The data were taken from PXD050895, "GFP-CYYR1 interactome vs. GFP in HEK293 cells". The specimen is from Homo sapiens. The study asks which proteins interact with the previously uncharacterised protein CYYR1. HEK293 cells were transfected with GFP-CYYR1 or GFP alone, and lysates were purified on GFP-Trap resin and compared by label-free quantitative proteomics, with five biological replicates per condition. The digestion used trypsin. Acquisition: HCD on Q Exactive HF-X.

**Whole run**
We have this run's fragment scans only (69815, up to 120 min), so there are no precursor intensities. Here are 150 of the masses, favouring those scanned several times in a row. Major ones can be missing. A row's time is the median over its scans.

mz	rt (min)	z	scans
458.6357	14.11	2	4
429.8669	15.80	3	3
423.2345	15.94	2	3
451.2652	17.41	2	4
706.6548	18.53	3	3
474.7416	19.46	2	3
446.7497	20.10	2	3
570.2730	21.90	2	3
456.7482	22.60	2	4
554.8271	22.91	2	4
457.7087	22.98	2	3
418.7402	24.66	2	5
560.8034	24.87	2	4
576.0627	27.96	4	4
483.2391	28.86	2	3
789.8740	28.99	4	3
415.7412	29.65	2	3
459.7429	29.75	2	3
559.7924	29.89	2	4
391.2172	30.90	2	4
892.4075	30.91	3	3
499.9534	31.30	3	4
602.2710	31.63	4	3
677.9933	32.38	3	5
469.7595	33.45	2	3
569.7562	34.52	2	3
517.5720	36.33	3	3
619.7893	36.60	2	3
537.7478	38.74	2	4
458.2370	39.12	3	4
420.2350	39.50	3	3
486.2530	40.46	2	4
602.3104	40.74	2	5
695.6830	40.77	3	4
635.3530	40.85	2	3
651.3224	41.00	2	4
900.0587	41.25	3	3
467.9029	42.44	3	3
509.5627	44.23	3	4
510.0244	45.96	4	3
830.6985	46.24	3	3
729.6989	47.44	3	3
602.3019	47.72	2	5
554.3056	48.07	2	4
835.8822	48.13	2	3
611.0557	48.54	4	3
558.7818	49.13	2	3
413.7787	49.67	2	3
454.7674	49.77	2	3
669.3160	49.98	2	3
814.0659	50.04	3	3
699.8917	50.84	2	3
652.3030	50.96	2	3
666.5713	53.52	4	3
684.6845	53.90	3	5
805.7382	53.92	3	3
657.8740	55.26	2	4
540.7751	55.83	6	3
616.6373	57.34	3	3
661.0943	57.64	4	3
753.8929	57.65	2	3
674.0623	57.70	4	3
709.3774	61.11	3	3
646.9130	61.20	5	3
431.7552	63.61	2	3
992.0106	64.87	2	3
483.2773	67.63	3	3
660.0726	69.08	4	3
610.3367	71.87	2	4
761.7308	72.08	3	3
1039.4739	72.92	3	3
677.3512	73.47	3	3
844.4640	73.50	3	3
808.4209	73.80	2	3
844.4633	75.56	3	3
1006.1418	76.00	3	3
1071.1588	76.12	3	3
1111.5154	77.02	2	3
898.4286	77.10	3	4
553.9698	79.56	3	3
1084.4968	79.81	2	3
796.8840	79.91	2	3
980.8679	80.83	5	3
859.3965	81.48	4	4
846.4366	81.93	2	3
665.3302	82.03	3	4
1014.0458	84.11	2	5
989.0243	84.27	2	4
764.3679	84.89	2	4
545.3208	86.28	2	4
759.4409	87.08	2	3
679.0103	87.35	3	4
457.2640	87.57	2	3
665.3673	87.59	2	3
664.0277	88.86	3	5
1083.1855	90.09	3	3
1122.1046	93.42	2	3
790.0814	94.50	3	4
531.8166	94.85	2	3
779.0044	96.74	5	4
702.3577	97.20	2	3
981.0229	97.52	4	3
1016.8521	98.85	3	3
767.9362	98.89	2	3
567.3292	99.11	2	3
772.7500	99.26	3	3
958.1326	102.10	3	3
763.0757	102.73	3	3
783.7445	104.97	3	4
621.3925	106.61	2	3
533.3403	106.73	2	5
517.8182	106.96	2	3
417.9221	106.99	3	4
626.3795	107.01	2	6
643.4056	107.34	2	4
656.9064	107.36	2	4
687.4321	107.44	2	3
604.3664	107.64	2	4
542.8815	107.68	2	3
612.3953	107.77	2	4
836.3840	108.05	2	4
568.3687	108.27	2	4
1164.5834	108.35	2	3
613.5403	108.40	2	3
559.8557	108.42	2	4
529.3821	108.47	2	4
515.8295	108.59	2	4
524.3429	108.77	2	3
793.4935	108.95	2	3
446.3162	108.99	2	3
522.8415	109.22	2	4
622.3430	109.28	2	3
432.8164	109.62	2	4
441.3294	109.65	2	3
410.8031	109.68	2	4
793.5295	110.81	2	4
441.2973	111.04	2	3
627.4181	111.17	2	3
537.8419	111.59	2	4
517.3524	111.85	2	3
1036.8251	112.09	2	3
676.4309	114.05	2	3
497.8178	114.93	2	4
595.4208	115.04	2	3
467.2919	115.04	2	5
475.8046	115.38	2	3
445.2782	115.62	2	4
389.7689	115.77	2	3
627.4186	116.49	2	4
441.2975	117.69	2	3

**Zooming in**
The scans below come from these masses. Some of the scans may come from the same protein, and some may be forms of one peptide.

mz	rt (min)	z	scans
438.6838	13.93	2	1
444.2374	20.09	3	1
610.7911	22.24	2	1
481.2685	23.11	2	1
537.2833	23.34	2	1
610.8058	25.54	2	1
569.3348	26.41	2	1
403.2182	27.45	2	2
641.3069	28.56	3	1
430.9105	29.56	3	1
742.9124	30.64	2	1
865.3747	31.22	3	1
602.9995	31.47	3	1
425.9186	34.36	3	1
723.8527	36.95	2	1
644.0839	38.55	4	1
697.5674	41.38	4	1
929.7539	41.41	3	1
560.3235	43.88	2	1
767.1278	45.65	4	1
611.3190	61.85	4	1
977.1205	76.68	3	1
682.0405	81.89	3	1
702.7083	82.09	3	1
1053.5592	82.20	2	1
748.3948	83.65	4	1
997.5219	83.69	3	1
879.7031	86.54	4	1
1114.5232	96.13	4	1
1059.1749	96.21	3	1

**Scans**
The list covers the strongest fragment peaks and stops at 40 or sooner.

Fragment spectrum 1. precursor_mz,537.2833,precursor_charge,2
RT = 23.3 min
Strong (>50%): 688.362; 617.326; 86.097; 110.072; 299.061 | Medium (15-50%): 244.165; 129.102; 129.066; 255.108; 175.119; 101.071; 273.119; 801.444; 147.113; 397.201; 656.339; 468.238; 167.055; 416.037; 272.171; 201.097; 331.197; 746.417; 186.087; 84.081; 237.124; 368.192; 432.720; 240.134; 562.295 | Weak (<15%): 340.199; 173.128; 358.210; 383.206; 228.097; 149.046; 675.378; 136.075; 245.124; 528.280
Likeliest peptide: GAGSIAGASASPK - 0.99
What each peak is: K-NH3 immonium = 84.081, L/I immonium = 86.097, a2 = 101.071, b2 = 129.066, y1-H2O = 129.102, y1 = 147.113, b3 = 186.087, y2 = 244.165, a4 = 245.124, b4-H2O = 255.108, b4 = 273.119, y3 = 331.197, b5-H2O = 368.192, prec-H2O++ = 528.280, y7 = 617.326, y8 = 688.362, y9 = 801.444

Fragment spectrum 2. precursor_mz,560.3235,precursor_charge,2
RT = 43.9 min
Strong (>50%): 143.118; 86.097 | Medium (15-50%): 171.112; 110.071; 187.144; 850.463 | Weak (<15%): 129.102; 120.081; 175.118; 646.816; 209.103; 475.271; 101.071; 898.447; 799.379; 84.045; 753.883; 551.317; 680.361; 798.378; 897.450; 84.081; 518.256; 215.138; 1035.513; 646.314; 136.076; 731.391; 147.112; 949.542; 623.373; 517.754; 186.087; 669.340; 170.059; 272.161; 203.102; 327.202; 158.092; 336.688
Likeliest peptide: GLVGIEFKEK - 0.99
What each peak is: E-H2O immonium = 84.045, K-NH3 immonium = 84.081, L/I immonium = 86.097, F immonium = 120.081, y1-H2O = 129.102, a2 = 143.118, y1 = 147.112, b2 = 171.112, b4 = 327.202, y8++ = 475.271, y4 = 551.317, y5 = 680.361, y7 = 850.463, y8 = 949.542

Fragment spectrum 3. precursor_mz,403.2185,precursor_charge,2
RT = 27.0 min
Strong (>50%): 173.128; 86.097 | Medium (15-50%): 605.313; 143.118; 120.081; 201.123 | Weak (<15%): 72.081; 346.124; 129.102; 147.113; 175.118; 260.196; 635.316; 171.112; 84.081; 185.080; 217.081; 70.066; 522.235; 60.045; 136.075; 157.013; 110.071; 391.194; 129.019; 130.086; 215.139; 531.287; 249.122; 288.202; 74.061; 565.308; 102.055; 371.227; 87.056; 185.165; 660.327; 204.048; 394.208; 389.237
Likeliest peptide: SLSEEIK - 0.80; alternatively SLSEELK - 0.15
I/L variants: identical fragment masses.
What each peak is for the leading candidate: a1 = 60.045, K-NH3 immonium = 84.081, L/I immonium = 86.097, E immonium = 102.055, y1-H2O = 129.102, y1-NH3 = 130.086, y1 = 147.113, a2 = 173.128, b2 = 201.123, int. SE = 217.081, y2 = 260.196, int. SEE = 346.124, y3-H2O = 371.227, y3 = 389.237, prec-H2O++ = 394.208, y5 = 605.313

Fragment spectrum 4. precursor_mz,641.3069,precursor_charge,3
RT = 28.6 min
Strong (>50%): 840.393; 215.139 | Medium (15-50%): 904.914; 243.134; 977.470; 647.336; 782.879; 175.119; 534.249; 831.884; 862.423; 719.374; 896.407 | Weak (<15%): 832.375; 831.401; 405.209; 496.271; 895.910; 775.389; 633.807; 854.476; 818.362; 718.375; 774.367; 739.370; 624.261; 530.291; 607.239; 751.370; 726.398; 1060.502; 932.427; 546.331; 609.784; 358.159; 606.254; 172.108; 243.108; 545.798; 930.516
Likeliest peptide: LEDSTRETQSQLETER - 0.99
What each peak is: y1 = 175.119, a2 = 215.139, b2 = 243.134, b3 = 358.159, y3 = 405.209, y4 = 534.249, y5 = 647.336, y12++ = 739.370, y13-NH3++ = 774.367, y6 = 775.389, y13++ = 782.879, y14-NH3++ = 831.884, y14++ = 840.393, y7 = 862.423, y15-H2O++ = 895.910, y15-NH3++ = 896.407, y15++ = 904.914, b8 = 932.427, b9 = 1060.502

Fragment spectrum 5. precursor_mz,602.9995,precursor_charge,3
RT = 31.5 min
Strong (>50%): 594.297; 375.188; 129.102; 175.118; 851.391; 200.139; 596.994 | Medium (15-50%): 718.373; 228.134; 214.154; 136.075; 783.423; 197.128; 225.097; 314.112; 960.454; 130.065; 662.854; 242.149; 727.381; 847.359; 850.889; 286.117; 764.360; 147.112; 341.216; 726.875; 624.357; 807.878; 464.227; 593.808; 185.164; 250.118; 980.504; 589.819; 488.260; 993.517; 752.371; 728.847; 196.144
Likeliest peptide: QLLQEQESVKQAHLR - 0.90
What each peak is: y1 = 175.118, a2 = 214.154, b2 = 242.149, y10-NH3++ = 589.819, prec-H2O+++ = 596.994, y5 = 624.357, y11++ = 662.854, y12-NH3++ = 718.373, y12++ = 726.875, y12++ 13C = 727.381, y13++ = 783.423

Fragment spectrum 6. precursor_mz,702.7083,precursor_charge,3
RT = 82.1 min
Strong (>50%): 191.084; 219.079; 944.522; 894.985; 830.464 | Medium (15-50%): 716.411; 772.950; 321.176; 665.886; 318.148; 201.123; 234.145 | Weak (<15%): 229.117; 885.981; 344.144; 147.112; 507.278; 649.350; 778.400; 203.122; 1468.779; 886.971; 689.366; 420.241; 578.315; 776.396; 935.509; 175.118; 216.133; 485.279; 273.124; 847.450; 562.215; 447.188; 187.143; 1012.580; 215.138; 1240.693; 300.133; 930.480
Likeliest peptide: SMVEDITGLRLLEAASVSSK - 0.99
What each peak is: y1 = 147.112, int. IT-CO = 187.143, a2 = 191.084, int. VE-CO = 201.123, int. IT = 215.138, y2-H2O = 216.133, b2 = 219.079, int. VE = 229.117, y2 = 234.145, b3-H2O = 300.133, b3 = 318.148, y3 = 321.176, int. VED = 344.144, y4 = 420.241, b4 = 447.188, y5 = 507.278, b5 = 562.215, y6 = 578.315, y7 = 649.350, y13++ = 665.886, y14++ = 716.411, y15++ = 772.950, y8 = 778.400, y16++ = 830.464, y17-H2O++ = 885.981, y17++ = 894.985, y18-H2O++ = 935.509, y18++ = 944.522

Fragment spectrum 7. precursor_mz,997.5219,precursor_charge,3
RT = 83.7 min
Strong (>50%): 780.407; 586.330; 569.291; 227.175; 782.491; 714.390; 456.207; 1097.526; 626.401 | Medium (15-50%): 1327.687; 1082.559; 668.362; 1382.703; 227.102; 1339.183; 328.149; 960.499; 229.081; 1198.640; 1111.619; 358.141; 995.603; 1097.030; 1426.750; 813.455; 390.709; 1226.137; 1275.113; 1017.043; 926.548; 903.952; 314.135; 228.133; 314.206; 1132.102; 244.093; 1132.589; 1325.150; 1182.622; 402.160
Likeliest peptide: LISPESTVMLLEAQAATGGIIDPHRNEK - 0.90
What each peak is: b2 = 227.175, int. GGI = 228.133, int. SPE = 314.135, b3 = 314.206, y6++ = 390.709, y6 = 780.407, y17++ = 903.952, y18++ = 960.499, y19++ = 1017.043, y20++ = 1082.559, y21++ = 1132.102, y22++ = 1182.622, y23++ = 1226.137, y25++ = 1339.183, y26++ = 1382.703

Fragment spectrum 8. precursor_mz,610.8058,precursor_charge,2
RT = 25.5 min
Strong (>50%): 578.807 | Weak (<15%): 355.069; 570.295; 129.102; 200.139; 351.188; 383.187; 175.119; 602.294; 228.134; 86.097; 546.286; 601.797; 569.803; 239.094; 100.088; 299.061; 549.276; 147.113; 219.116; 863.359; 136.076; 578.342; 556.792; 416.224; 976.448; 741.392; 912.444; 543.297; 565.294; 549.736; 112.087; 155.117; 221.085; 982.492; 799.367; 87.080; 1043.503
Likeliest peptide: NLIDRETGM(+15.99)R - 0.90
What each peak is: L/I immonium = 86.097, R-NH3 immonium = 112.087, y1 = 175.119, a2 = 200.139, b2 = 228.134, y6-CH4SO++ = 351.188, y6++ = 383.187, y4-CH4SO = 416.224, prec-CH4SO++ = 578.807, prec-H2O++ = 601.797, prec-NH3++ = 602.294, b6 = 741.392, y7-NH3 = 863.359, y8-NH3 = 976.448, b9-CH4SO = 982.492

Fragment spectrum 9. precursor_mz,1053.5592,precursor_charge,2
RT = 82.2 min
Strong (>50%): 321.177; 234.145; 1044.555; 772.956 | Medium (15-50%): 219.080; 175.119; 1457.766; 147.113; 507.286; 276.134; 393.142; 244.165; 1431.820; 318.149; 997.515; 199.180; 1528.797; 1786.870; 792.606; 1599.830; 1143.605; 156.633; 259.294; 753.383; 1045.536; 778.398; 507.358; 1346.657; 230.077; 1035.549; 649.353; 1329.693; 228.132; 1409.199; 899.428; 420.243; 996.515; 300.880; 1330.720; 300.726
The same neutral mass as scan 6, at another charge and at about the same time. Recurring here: scan 6's b3, y1, y2, y3, y4, y7, y8 and y15++.
Likeliest peptide: SMVEDITGLRLLEAASVSSK - 0.99
What each peak is: y1 = 147.113, b2 = 219.080, y2 = 234.145, b3 = 318.149, y3 = 321.177, y4 = 420.243, y7 = 649.353, y15++ = 772.956, y8 = 778.398, prec-H2O++ = 1044.555, y14 = 1431.820, b13 = 1457.766, b14 = 1528.797, b15 = 1599.830

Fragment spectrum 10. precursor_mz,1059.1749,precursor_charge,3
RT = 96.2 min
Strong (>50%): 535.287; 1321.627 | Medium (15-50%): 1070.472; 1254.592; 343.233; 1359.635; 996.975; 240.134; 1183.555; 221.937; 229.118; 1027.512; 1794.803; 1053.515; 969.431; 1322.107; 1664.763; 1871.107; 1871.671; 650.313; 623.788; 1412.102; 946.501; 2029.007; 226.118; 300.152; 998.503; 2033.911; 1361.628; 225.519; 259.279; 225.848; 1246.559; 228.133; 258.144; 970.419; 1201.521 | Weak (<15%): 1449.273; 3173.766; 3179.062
Likeliest peptide: DLIDFDDRQQIYAAEKAITGFDDPFSGK - 0.90
What each peak is: b2 = 229.118, int. EK-H2O = 240.134, int. EK = 258.144, y5 = 535.287, b10++ = 623.788, y6 = 650.313, y9 = 969.431, b17++ = 996.975, b18++ = 1053.515, y10 = 1070.472, y11 = 1183.555, b10 = 1246.559, y12 = 1254.592, b11 = 1359.635, b14 = 1664.763

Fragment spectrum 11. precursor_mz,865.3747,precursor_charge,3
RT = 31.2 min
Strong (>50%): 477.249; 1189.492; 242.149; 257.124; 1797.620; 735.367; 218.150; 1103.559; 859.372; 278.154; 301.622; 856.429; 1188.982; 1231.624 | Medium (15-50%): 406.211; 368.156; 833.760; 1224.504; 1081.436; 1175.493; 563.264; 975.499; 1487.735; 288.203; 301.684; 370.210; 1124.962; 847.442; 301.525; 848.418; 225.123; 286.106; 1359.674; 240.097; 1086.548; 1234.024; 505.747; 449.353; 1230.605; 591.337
Likeliest peptide: (+42.01)-SSSSSSPRETYEEDREYESQAK - 0.90
What each peak is: y2 = 218.150, b3-H2O = 286.106, y8++ = 505.747, y9++ = 563.264, prec-H2O+++ = 859.372, b18++ = 1081.436, b19++ = 1124.962, b20++ = 1188.982, b20++ 13C = 1189.492, b21++ = 1224.504

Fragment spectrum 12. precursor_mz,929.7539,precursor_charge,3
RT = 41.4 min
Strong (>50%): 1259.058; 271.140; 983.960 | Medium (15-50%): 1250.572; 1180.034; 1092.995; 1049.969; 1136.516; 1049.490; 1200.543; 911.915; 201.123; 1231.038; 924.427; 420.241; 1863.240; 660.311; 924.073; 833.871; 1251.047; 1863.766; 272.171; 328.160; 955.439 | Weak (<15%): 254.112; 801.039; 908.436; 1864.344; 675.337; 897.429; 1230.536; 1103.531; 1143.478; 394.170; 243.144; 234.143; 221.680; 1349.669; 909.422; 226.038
Likeliest peptide: NGVGTSSSMGSGVSDDVFSSSRHESVSK - 0.99
What each peak is: y2 = 234.143, a3 = 243.144, b3-NH3 = 254.112, b3 = 271.140, b4 = 328.160, y4 = 420.241, y12++ = 675.337, y15++ = 833.871, y17++ = 911.915, prec-NH3+++ = 924.073, y18++ = 955.439, y19++ = 983.960, y20++ = 1049.490, y21++ = 1092.995, y10 = 1103.531, y22++ = 1136.516, y23++ = 1180.034, y24++ = 1230.536, y24++ 13C = 1231.038, y25-NH3++ = 1250.572, y25++ = 1259.058, y12 = 1349.669

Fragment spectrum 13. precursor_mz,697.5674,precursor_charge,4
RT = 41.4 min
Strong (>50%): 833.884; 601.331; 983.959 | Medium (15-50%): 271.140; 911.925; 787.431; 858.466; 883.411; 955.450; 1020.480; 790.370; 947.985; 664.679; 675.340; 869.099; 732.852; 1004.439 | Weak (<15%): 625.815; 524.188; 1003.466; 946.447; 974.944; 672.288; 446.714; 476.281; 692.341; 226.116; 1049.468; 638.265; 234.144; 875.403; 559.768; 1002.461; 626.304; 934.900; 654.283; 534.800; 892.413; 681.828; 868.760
Same neutral mass as scan 12, at another charge and at about the same time. Shared peaks include scan 12's b3, y2, y12++, y15++, y17++, y18++, y19++ and y20++.
Likeliest peptide: NGVGTSSSMGSGVSDDVFSSSRHESVSK - 0.90
What each peak is: y2 = 234.144, b3 = 271.140, y11++ = 625.815, b8-H2O = 672.288, y12++ = 675.340, y13++ = 732.852, y14++ = 790.370, y15++ = 833.884, y16++ = 883.411, y17++ = 911.925, y18-H2O++ = 946.447, y18++ = 955.450, y19-H2O++ = 974.944, y19++ = 983.959, y20++ = 1049.468
Probably co-isolated: QGVHAAGAAEAGPLASVPAQSAK (3+, m/z 696.70): y6 = 601.331, b8 = 692.341, y8 = 787.431, y9 = 858.466, b12 = 1020.480

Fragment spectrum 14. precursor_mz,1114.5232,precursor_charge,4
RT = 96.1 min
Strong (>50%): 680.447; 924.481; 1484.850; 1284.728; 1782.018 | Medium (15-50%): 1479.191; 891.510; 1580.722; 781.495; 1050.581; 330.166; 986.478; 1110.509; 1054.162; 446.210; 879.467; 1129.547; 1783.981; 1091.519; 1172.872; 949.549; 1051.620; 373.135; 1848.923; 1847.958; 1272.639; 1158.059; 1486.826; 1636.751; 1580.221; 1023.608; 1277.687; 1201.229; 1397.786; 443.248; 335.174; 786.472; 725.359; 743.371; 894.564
Likeliest peptide: GYFNEELSEILSDPSDDTKGFFDPN(+0.98)TEENLTYLQLKER - 0.20; alternatively GYFNEELSEILSDPSDDTKGFFDPNTEEN(+0.98)LTYLQLKER - 0.20
Same sequence; the site is what is uncertain.
What each peak is for the leading candidate: y6 = 786.472, y7 = 949.549, y8 = 1050.581, y27+++ = 1054.162, y18++ = 1129.547, y19++ = 1158.059, y21++ = 1272.639, y27++ = 1580.722, y15 = 1848.923

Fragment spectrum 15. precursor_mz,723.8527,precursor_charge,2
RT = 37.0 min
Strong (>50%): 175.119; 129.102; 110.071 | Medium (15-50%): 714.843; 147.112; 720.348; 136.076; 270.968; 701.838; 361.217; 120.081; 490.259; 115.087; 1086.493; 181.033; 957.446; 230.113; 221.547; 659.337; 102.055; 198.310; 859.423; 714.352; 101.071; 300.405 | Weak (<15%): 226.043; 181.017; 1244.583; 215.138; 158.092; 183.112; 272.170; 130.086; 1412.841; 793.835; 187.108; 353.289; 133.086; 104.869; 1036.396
Likeliest peptide: (-17.03)-QVTQMRTEESVR - 0.90
What each peak is: Q immonium = 101.071, E immonium = 102.055, y1-NH3 = 158.092, y1 = 175.119, a2 = 183.112, y3 = 361.217, y4 = 490.259, y11-H2O++ = 659.337, prec-H2O++ = 714.843, y6 = 720.348, y7-NH3 = 859.423, b8 = 957.446, b9 = 1086.493

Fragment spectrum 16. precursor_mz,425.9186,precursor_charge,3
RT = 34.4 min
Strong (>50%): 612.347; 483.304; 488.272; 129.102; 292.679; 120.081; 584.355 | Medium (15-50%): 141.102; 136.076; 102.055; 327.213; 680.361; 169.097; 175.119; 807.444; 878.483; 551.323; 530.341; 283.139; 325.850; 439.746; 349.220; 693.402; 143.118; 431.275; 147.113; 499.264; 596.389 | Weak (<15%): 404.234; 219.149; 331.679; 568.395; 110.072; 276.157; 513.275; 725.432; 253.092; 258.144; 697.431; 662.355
Against scan 2, this peptide measures about 156.10 Da heavier. Recurring here: scan 2's y1, y4 and y5. Moved by the same mass: scan 2's b2 to 327.213 (b3 here), b4 to 483.304 (b5 here).
Likeliest peptide: RGLVGIEFKEK - 0.99
What each peak is: E immonium = 102.055, F immonium = 120.081, y1-H2O = 129.102, y1 = 147.113, y2-H2O = 258.144, y2 = 276.157, b3 = 327.213, y5-H2O++ = 331.679, b5 = 483.304, y4 = 551.323, a6 = 568.395, b6 = 596.389, y5-H2O = 662.355, y5 = 680.361, a7 = 697.431, b7 = 725.432
Probably co-isolated: VGREGIIPANYVQKR (4+, m/z 425.75): y1 = 175.119, y3 = 431.275, b5 = 499.264, y4 = 530.341, b6 = 612.347, y5 = 693.402, y6 = 807.444, y7 = 878.483

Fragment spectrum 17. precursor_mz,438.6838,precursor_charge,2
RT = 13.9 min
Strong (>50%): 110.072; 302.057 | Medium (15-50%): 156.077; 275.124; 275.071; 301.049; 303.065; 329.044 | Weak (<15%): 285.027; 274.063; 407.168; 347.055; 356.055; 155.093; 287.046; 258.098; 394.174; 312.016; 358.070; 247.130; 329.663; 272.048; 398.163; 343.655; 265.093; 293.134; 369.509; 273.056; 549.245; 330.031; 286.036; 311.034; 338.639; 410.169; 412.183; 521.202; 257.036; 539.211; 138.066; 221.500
Likeliest peptide: no reliable match

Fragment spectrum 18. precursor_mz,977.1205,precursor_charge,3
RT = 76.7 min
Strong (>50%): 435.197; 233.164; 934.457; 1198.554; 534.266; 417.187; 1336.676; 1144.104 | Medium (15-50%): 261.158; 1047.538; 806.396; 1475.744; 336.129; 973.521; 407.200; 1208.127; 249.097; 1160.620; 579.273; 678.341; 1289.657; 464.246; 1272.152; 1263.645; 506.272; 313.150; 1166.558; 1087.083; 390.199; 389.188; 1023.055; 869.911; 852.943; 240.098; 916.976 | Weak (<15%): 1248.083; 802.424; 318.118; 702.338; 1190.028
Likeliest peptide: (-17.03)-QHSVVPSQIFELEDGTSSYKDFAM(+15.99)SK - 0.60
What each peak is: b2 = 249.097, int. PSQ = 313.150, b3-H2O = 318.118, b3 = 336.129, int. IFE = 390.199, a4 = 407.200, b4-H2O = 417.187, b4 = 435.197, a5 = 506.272, b5 = 534.266, y21-NH3++ = 1190.028, y21++ = 1198.554, y22++ = 1248.083

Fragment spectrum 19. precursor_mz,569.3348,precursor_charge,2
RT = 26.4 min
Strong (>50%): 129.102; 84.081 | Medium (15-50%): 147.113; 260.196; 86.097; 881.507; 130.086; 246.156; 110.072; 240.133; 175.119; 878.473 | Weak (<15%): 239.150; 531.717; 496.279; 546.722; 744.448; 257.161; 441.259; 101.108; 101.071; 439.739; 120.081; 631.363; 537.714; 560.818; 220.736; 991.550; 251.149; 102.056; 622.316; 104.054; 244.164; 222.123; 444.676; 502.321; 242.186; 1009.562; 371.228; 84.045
Likeliest peptide: KQHLEIELK - 0.99
What each peak is: E-H2O immonium = 84.045, K-NH3 immonium = 84.081, L/I immonium = 86.097, Q immonium = 101.071, a1 = 101.108, E immonium = 102.056, H immonium = 110.072, y1-H2O = 129.102, y1-NH3 = 130.086, y1 = 147.113, b2-H2O = 239.150, b2-NH3 = 240.133, y2-H2O = 242.186, int. HL = 251.149, b2 = 257.161, y2 = 260.196, y3-H2O = 371.228, b7++ = 439.739, y7++ = 441.259, b8++ = 496.279, y4 = 502.321, prec-NH3++ = 560.818, y5 = 631.363, y6 = 744.448, b7 = 878.473, y7 = 881.507, b8 = 991.550, y8 = 1009.562

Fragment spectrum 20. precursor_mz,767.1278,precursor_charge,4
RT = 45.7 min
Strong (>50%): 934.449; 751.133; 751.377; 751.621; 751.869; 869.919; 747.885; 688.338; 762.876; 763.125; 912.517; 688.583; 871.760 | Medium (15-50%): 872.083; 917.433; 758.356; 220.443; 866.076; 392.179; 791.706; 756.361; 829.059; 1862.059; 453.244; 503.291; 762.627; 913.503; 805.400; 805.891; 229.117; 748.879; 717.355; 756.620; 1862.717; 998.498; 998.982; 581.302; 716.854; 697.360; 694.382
Likeliest peptide: TTIHQLTM(+15.99)QKEEDTSGYRAQIDNLTR - 0.90
What each peak is: b4 = 453.244, y4 = 503.291, b5 = 581.302, b6 = 694.382, y12++ = 697.360, y13++ = 747.885, prec-CH4SO++++ = 751.133, prec-CH4SO++++ 13C = 751.377, prec-H2O++++ = 762.627, prec-NH3++++ = 762.876, prec-NH3++++ 13C = 763.125, y14++ = 805.400, y21+++ = 829.059, y15++ = 869.919, y22+++ = 871.760, y23+++ = 917.433, y16++ = 934.449, y17++ = 998.498

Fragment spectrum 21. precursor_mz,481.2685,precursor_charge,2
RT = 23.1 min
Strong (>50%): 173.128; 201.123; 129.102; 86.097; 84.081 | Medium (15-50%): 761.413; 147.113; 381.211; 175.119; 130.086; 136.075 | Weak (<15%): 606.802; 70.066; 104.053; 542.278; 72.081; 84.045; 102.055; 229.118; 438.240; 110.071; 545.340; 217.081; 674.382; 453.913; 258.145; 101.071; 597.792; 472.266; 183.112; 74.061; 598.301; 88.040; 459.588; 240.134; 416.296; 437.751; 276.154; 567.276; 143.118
Likeliest peptide: SLSEEIKR - 0.95
What each peak is: E-H2O immonium = 84.045, K-NH3 immonium = 84.081, L/I immonium = 86.097, E immonium = 102.055, a2 = 173.128, y1 = 175.119, b2-H2O = 183.112, b2 = 201.123, int. SE = 217.081, y6++ = 381.211, y3 = 416.296, y7++ = 437.751, prec-H2O++ = 472.266, y4 = 545.340, y5 = 674.382, y6 = 761.413

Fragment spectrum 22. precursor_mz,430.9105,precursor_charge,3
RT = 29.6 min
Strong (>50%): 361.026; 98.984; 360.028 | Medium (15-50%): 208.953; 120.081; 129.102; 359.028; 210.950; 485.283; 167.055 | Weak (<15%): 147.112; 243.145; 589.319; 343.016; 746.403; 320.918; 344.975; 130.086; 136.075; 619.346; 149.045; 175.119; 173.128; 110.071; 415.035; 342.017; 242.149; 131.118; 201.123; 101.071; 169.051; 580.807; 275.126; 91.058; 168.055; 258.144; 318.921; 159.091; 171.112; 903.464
Likeliest peptide: LQRVQYDLQK - 0.90
What each peak is: Q immonium = 101.071, y1-H2O = 129.102, y1-NH3 = 130.086, Y immonium = 136.075, y1 = 147.112, b2 = 242.149, y2-NH3 = 258.144, y9-NH3++ = 580.807, y9++ = 589.319, b7 = 903.464

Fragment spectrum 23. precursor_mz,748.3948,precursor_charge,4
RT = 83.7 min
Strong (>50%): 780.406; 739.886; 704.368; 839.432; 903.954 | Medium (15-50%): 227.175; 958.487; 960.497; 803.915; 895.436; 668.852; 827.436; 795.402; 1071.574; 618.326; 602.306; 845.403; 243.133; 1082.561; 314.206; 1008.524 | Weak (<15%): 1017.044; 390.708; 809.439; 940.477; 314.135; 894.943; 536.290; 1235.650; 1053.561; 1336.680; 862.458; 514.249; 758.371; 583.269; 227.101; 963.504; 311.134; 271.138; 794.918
Same neutral mass as scan 7, in a different charge state and at about the same time. Shared peaks include scan 7's b2, b3, y6, y6++, y17++, y18++, y19++ and y20++.
Likeliest peptide: LISPESTVMLLEAQAATGGIIDPHRNEK - 0.99
What each peak is: int. PE = 227.101, b2 = 227.175, int. LE = 243.133, int. AQA = 271.138, int. SPE = 314.135, b3 = 314.206, y6++ = 390.708, int. PESTV = 514.249, y11++ = 618.326, y12++ = 668.852, y13++ = 704.368, y14++ = 739.886, y6 = 780.406, y15-H2O++ = 794.918, y15-NH3++ = 795.402, y15++ = 803.915, b8-H2O = 809.439, y16++ = 839.432, y17-H2O++ = 894.943, y7 = 895.436, y17++ = 903.954, b9-H2O = 940.477, b9 = 958.487, y18++ = 960.497, y8 = 1008.524, y19++ = 1017.044, b10-H2O = 1053.561, b10 = 1071.574, y20++ = 1082.561, y11 = 1235.650, y12 = 1336.680

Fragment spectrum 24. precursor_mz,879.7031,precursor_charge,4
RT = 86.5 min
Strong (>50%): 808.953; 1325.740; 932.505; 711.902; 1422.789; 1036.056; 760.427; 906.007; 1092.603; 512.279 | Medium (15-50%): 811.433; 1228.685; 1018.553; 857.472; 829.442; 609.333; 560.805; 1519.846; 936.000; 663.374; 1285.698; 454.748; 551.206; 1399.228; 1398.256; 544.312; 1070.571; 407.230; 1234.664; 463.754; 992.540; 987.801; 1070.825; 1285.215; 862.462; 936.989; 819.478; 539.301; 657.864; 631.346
Likeliest peptide: AVTGYNDPETGNIISLFQAMNKELIEKGHGIR - 0.90
What each peak is: y5 = 539.301, y15++ = 862.462, y25+++ = 932.505, y16++ = 936.000, y17++ = 992.540, y18++ = 1036.056, y19++ = 1092.603, y22++ = 1234.664, y23++ = 1285.215, y25++ = 1398.256

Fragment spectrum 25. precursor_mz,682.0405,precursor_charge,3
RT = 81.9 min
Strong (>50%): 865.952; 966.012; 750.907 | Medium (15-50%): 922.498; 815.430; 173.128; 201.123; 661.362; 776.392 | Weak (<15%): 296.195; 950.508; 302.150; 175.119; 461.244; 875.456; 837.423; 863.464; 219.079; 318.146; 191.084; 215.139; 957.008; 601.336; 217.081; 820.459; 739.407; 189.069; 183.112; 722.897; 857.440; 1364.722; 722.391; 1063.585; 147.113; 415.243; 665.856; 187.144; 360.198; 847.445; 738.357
Likeliest peptide: ISITEGIERGIVDSITGQR - 0.99
What each peak is: a2 = 173.128, y1 = 175.119, b2-H2O = 183.112, int. IT-CO = 187.144, b2 = 201.123, int. IT = 215.139, b3-H2O = 296.195, y3 = 360.198, y4 = 461.244, y11++ = 601.336, y6 = 661.362, y12++ = 665.856, y13++ = 722.391, y13++ 13C = 722.897, y14++ = 750.907, y7 = 776.392, y15++ = 815.430, y8-H2O = 857.440, y16++ = 865.952, y8 = 875.456, y17++ = 922.498, y18-H2O++ = 957.008, y18++ = 966.012

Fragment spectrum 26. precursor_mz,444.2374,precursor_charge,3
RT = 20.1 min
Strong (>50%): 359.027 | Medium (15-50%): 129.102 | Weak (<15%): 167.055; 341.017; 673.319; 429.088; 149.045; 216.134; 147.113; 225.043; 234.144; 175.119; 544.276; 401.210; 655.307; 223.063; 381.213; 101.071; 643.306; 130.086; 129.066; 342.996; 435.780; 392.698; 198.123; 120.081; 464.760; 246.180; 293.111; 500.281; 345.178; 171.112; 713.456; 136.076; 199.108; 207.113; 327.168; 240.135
Likeliest peptide: GAGSIAGASASPKEK - 0.60
What each peak is: a2 = 101.071, b2 = 129.066, y1-H2O = 129.102, y1-NH3 = 130.086, y1 = 147.113
Probably co-isolated: SKEYFSK (2+, m/z 444.73): b2 = 216.134, y2 = 234.144, b3 = 345.178, y3 = 381.213, y4 = 544.276, b5 = 655.307, y5 = 673.319

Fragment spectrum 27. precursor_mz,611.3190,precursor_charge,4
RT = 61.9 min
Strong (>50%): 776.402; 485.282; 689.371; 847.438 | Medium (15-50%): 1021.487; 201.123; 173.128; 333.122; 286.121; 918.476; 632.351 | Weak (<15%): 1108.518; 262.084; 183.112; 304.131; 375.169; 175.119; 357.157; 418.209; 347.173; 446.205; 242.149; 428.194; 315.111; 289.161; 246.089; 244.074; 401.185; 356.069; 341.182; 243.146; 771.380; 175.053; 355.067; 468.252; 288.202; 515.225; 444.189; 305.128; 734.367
Likeliest peptide: LQSLTENLTKEHLM(+15.99)LEEELR - 0.60
What each peak is: y1 = 175.119, b2 = 242.149, y2 = 288.202, y18+++ = 734.367, y6-NH3 = 771.380

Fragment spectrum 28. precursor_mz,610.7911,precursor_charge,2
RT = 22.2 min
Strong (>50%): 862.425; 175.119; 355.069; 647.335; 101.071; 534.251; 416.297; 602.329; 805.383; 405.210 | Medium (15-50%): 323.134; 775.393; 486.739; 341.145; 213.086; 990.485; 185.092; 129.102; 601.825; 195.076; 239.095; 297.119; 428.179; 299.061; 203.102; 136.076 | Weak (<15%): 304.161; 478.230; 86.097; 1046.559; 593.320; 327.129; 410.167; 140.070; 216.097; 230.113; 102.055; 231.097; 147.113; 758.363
Compared with scan 4, this peptide measures about 701.33 Da lighter. The peaks in common include that scan's y1, y3, y4, y5, y6 and y7. Moved by the same mass: scan 4's b8 to 231.097 (b2 here).
Likeliest peptide: ETQSQLETER - 0.99
What each peak is: L/I immonium = 86.097, Q immonium = 101.071, a1 = 102.055, y1 = 175.119, a2 = 203.102, b2-H2O = 213.086, int. QS = 216.097, int. TQ = 230.113, b2 = 231.097, y2 = 304.161, b3-H2O = 341.145, y3 = 405.210, b4-H2O = 428.179, y8-H2O++ = 486.739, y4 = 534.251, y5 = 647.335, y6-NH3 = 758.363, y6 = 775.393, y7 = 862.425, y8 = 990.485

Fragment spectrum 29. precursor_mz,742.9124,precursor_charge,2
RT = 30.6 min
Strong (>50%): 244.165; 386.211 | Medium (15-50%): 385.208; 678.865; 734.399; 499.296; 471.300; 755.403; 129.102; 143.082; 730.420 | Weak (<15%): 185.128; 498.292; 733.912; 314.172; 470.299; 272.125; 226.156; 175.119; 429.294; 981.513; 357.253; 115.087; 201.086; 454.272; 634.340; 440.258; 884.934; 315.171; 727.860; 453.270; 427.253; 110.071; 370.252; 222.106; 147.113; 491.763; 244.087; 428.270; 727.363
Likeliest peptide: LQRLEDELNRAK - 0.90
What each peak is: y1-H2O = 129.102, y1 = 147.113, a3 = 370.252, b10++ = 634.340, y6 = 730.420, prec-H2O++ = 733.912, prec-NH3++ = 734.399, b6 = 755.403

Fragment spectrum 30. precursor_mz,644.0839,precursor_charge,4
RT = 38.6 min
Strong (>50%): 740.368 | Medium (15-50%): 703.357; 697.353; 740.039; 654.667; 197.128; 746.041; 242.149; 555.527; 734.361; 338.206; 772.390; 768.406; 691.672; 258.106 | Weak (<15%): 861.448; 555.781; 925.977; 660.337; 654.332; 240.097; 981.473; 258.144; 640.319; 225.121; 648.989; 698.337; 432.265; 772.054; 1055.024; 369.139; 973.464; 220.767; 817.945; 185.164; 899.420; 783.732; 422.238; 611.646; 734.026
Likeliest peptide: (-17.03)-QLLQEQESVKQAHLRNEHFQK - 0.90
What each peak is: a2 = 197.128, b2 = 225.121, y2-NH3 = 258.144, b3 = 338.206, y3 = 422.238, y10++ = 640.319, y16+++ = 660.337, y17+++ = 703.357, y18+++ = 746.041, y12++ = 768.406, y19+++ = 783.732, y13++ = 817.945, y14++ = 861.448, y15++ = 925.977, y16-NH3++ = 981.473

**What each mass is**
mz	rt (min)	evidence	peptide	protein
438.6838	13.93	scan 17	unknown	-
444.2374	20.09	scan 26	GAGSIAGASASPKEK (uncertain)	DSP, if the peptide is right
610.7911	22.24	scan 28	ETQSQLETER	DSP
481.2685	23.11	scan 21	SLSEEIKR	DSP
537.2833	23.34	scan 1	GAGSIAGASASPK	DSP
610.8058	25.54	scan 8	NLIDRETGM(+15.99)R	DSP
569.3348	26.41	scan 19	KQHLEIELK	DSP
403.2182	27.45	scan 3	SLSEEIK (I or L uncertain)	DSP (or a close relative)
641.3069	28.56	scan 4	LEDSTRETQSQLETER	DSP
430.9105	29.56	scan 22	LQRVQYDLQK	DSP
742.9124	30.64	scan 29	LQRLEDELNRAK	DSP
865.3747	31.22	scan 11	(+42.01)-SSSSSSPRETYEEDREYESQAK	HNRNPLL
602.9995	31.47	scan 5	QLLQEQESVKQAHLR	DSP
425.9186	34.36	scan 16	RGLVGIEFKEK	DSP
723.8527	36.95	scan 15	(-17.03)-QVTQMRTEESVR	DSP
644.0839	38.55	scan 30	(-17.03)-QLLQEQESVKQAHLRNEHFQK	DSP
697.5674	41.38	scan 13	NGVGTSSSMGSGVSDDVFSSSRHESVSK	DSP
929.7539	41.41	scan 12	NGVGTSSSMGSGVSDDVFSSSRHESVSK	DSP
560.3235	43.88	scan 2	GLVGIEFKEK	DSP
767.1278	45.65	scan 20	TTIHQLTM(+15.99)QKEEDTSGYRAQIDNLTR	DSP
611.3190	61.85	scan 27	LQSLTENLTKEHLM(+15.99)LEEELR (uncertain)	DSP, if the peptide is right
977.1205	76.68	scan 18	(-17.03)-QHSVVPSQIFELEDGTSSYKDFAM(+15.99)SK (uncertain)	HNRNPLL, if the peptide is right
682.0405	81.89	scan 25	ISITEGIERGIVDSITGQR	DSP
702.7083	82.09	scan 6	SMVEDITGLRLLEAASVSSK	DSP
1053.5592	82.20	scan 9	SMVEDITGLRLLEAASVSSK	DSP
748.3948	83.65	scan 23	LISPESTVMLLEAQAATGGIIDPHRNEK	DSP
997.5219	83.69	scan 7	LISPESTVMLLEAQAATGGIIDPHRNEK	DSP
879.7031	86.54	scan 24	AVTGYNDPETGNIISLFQAMNKELIEKGHGIR	DSP
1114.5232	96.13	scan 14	GYFNEELSEILSDPSDDTKGFFDPN(+0.98)TEENLTYLQLKER (only a guess)	DSP, if the peptide is right
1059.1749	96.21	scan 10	DLIDFDDRQQIYAAEKAITGFDDPFSGK	DSP

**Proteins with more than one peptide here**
- Scans 1, 2, 3, 4, 5, 6, 7, 8, 9, 10, 12, 13, 15, 16, 19, 20, 21, 22, 23, 24, 25, 28, 29 and 30: 21 peptides of Desmoplakin (DSP, P15924). These scans cover residues 1288-1296, 1375-1400, 1404-1411, 1453-1464, 1507-1516, 1667-1687, 1829-1840, 1917-1932, 2014-2026, 2039-2066, 2076-2103, 2114-2123, 2318-2328, 2335-2366, 2565-2592, 2631-2649 and 2792-2811 of its 2871 residues. 1 of the peptides could also come from a close relative. Scans 14, 26 and 27 may belong here too.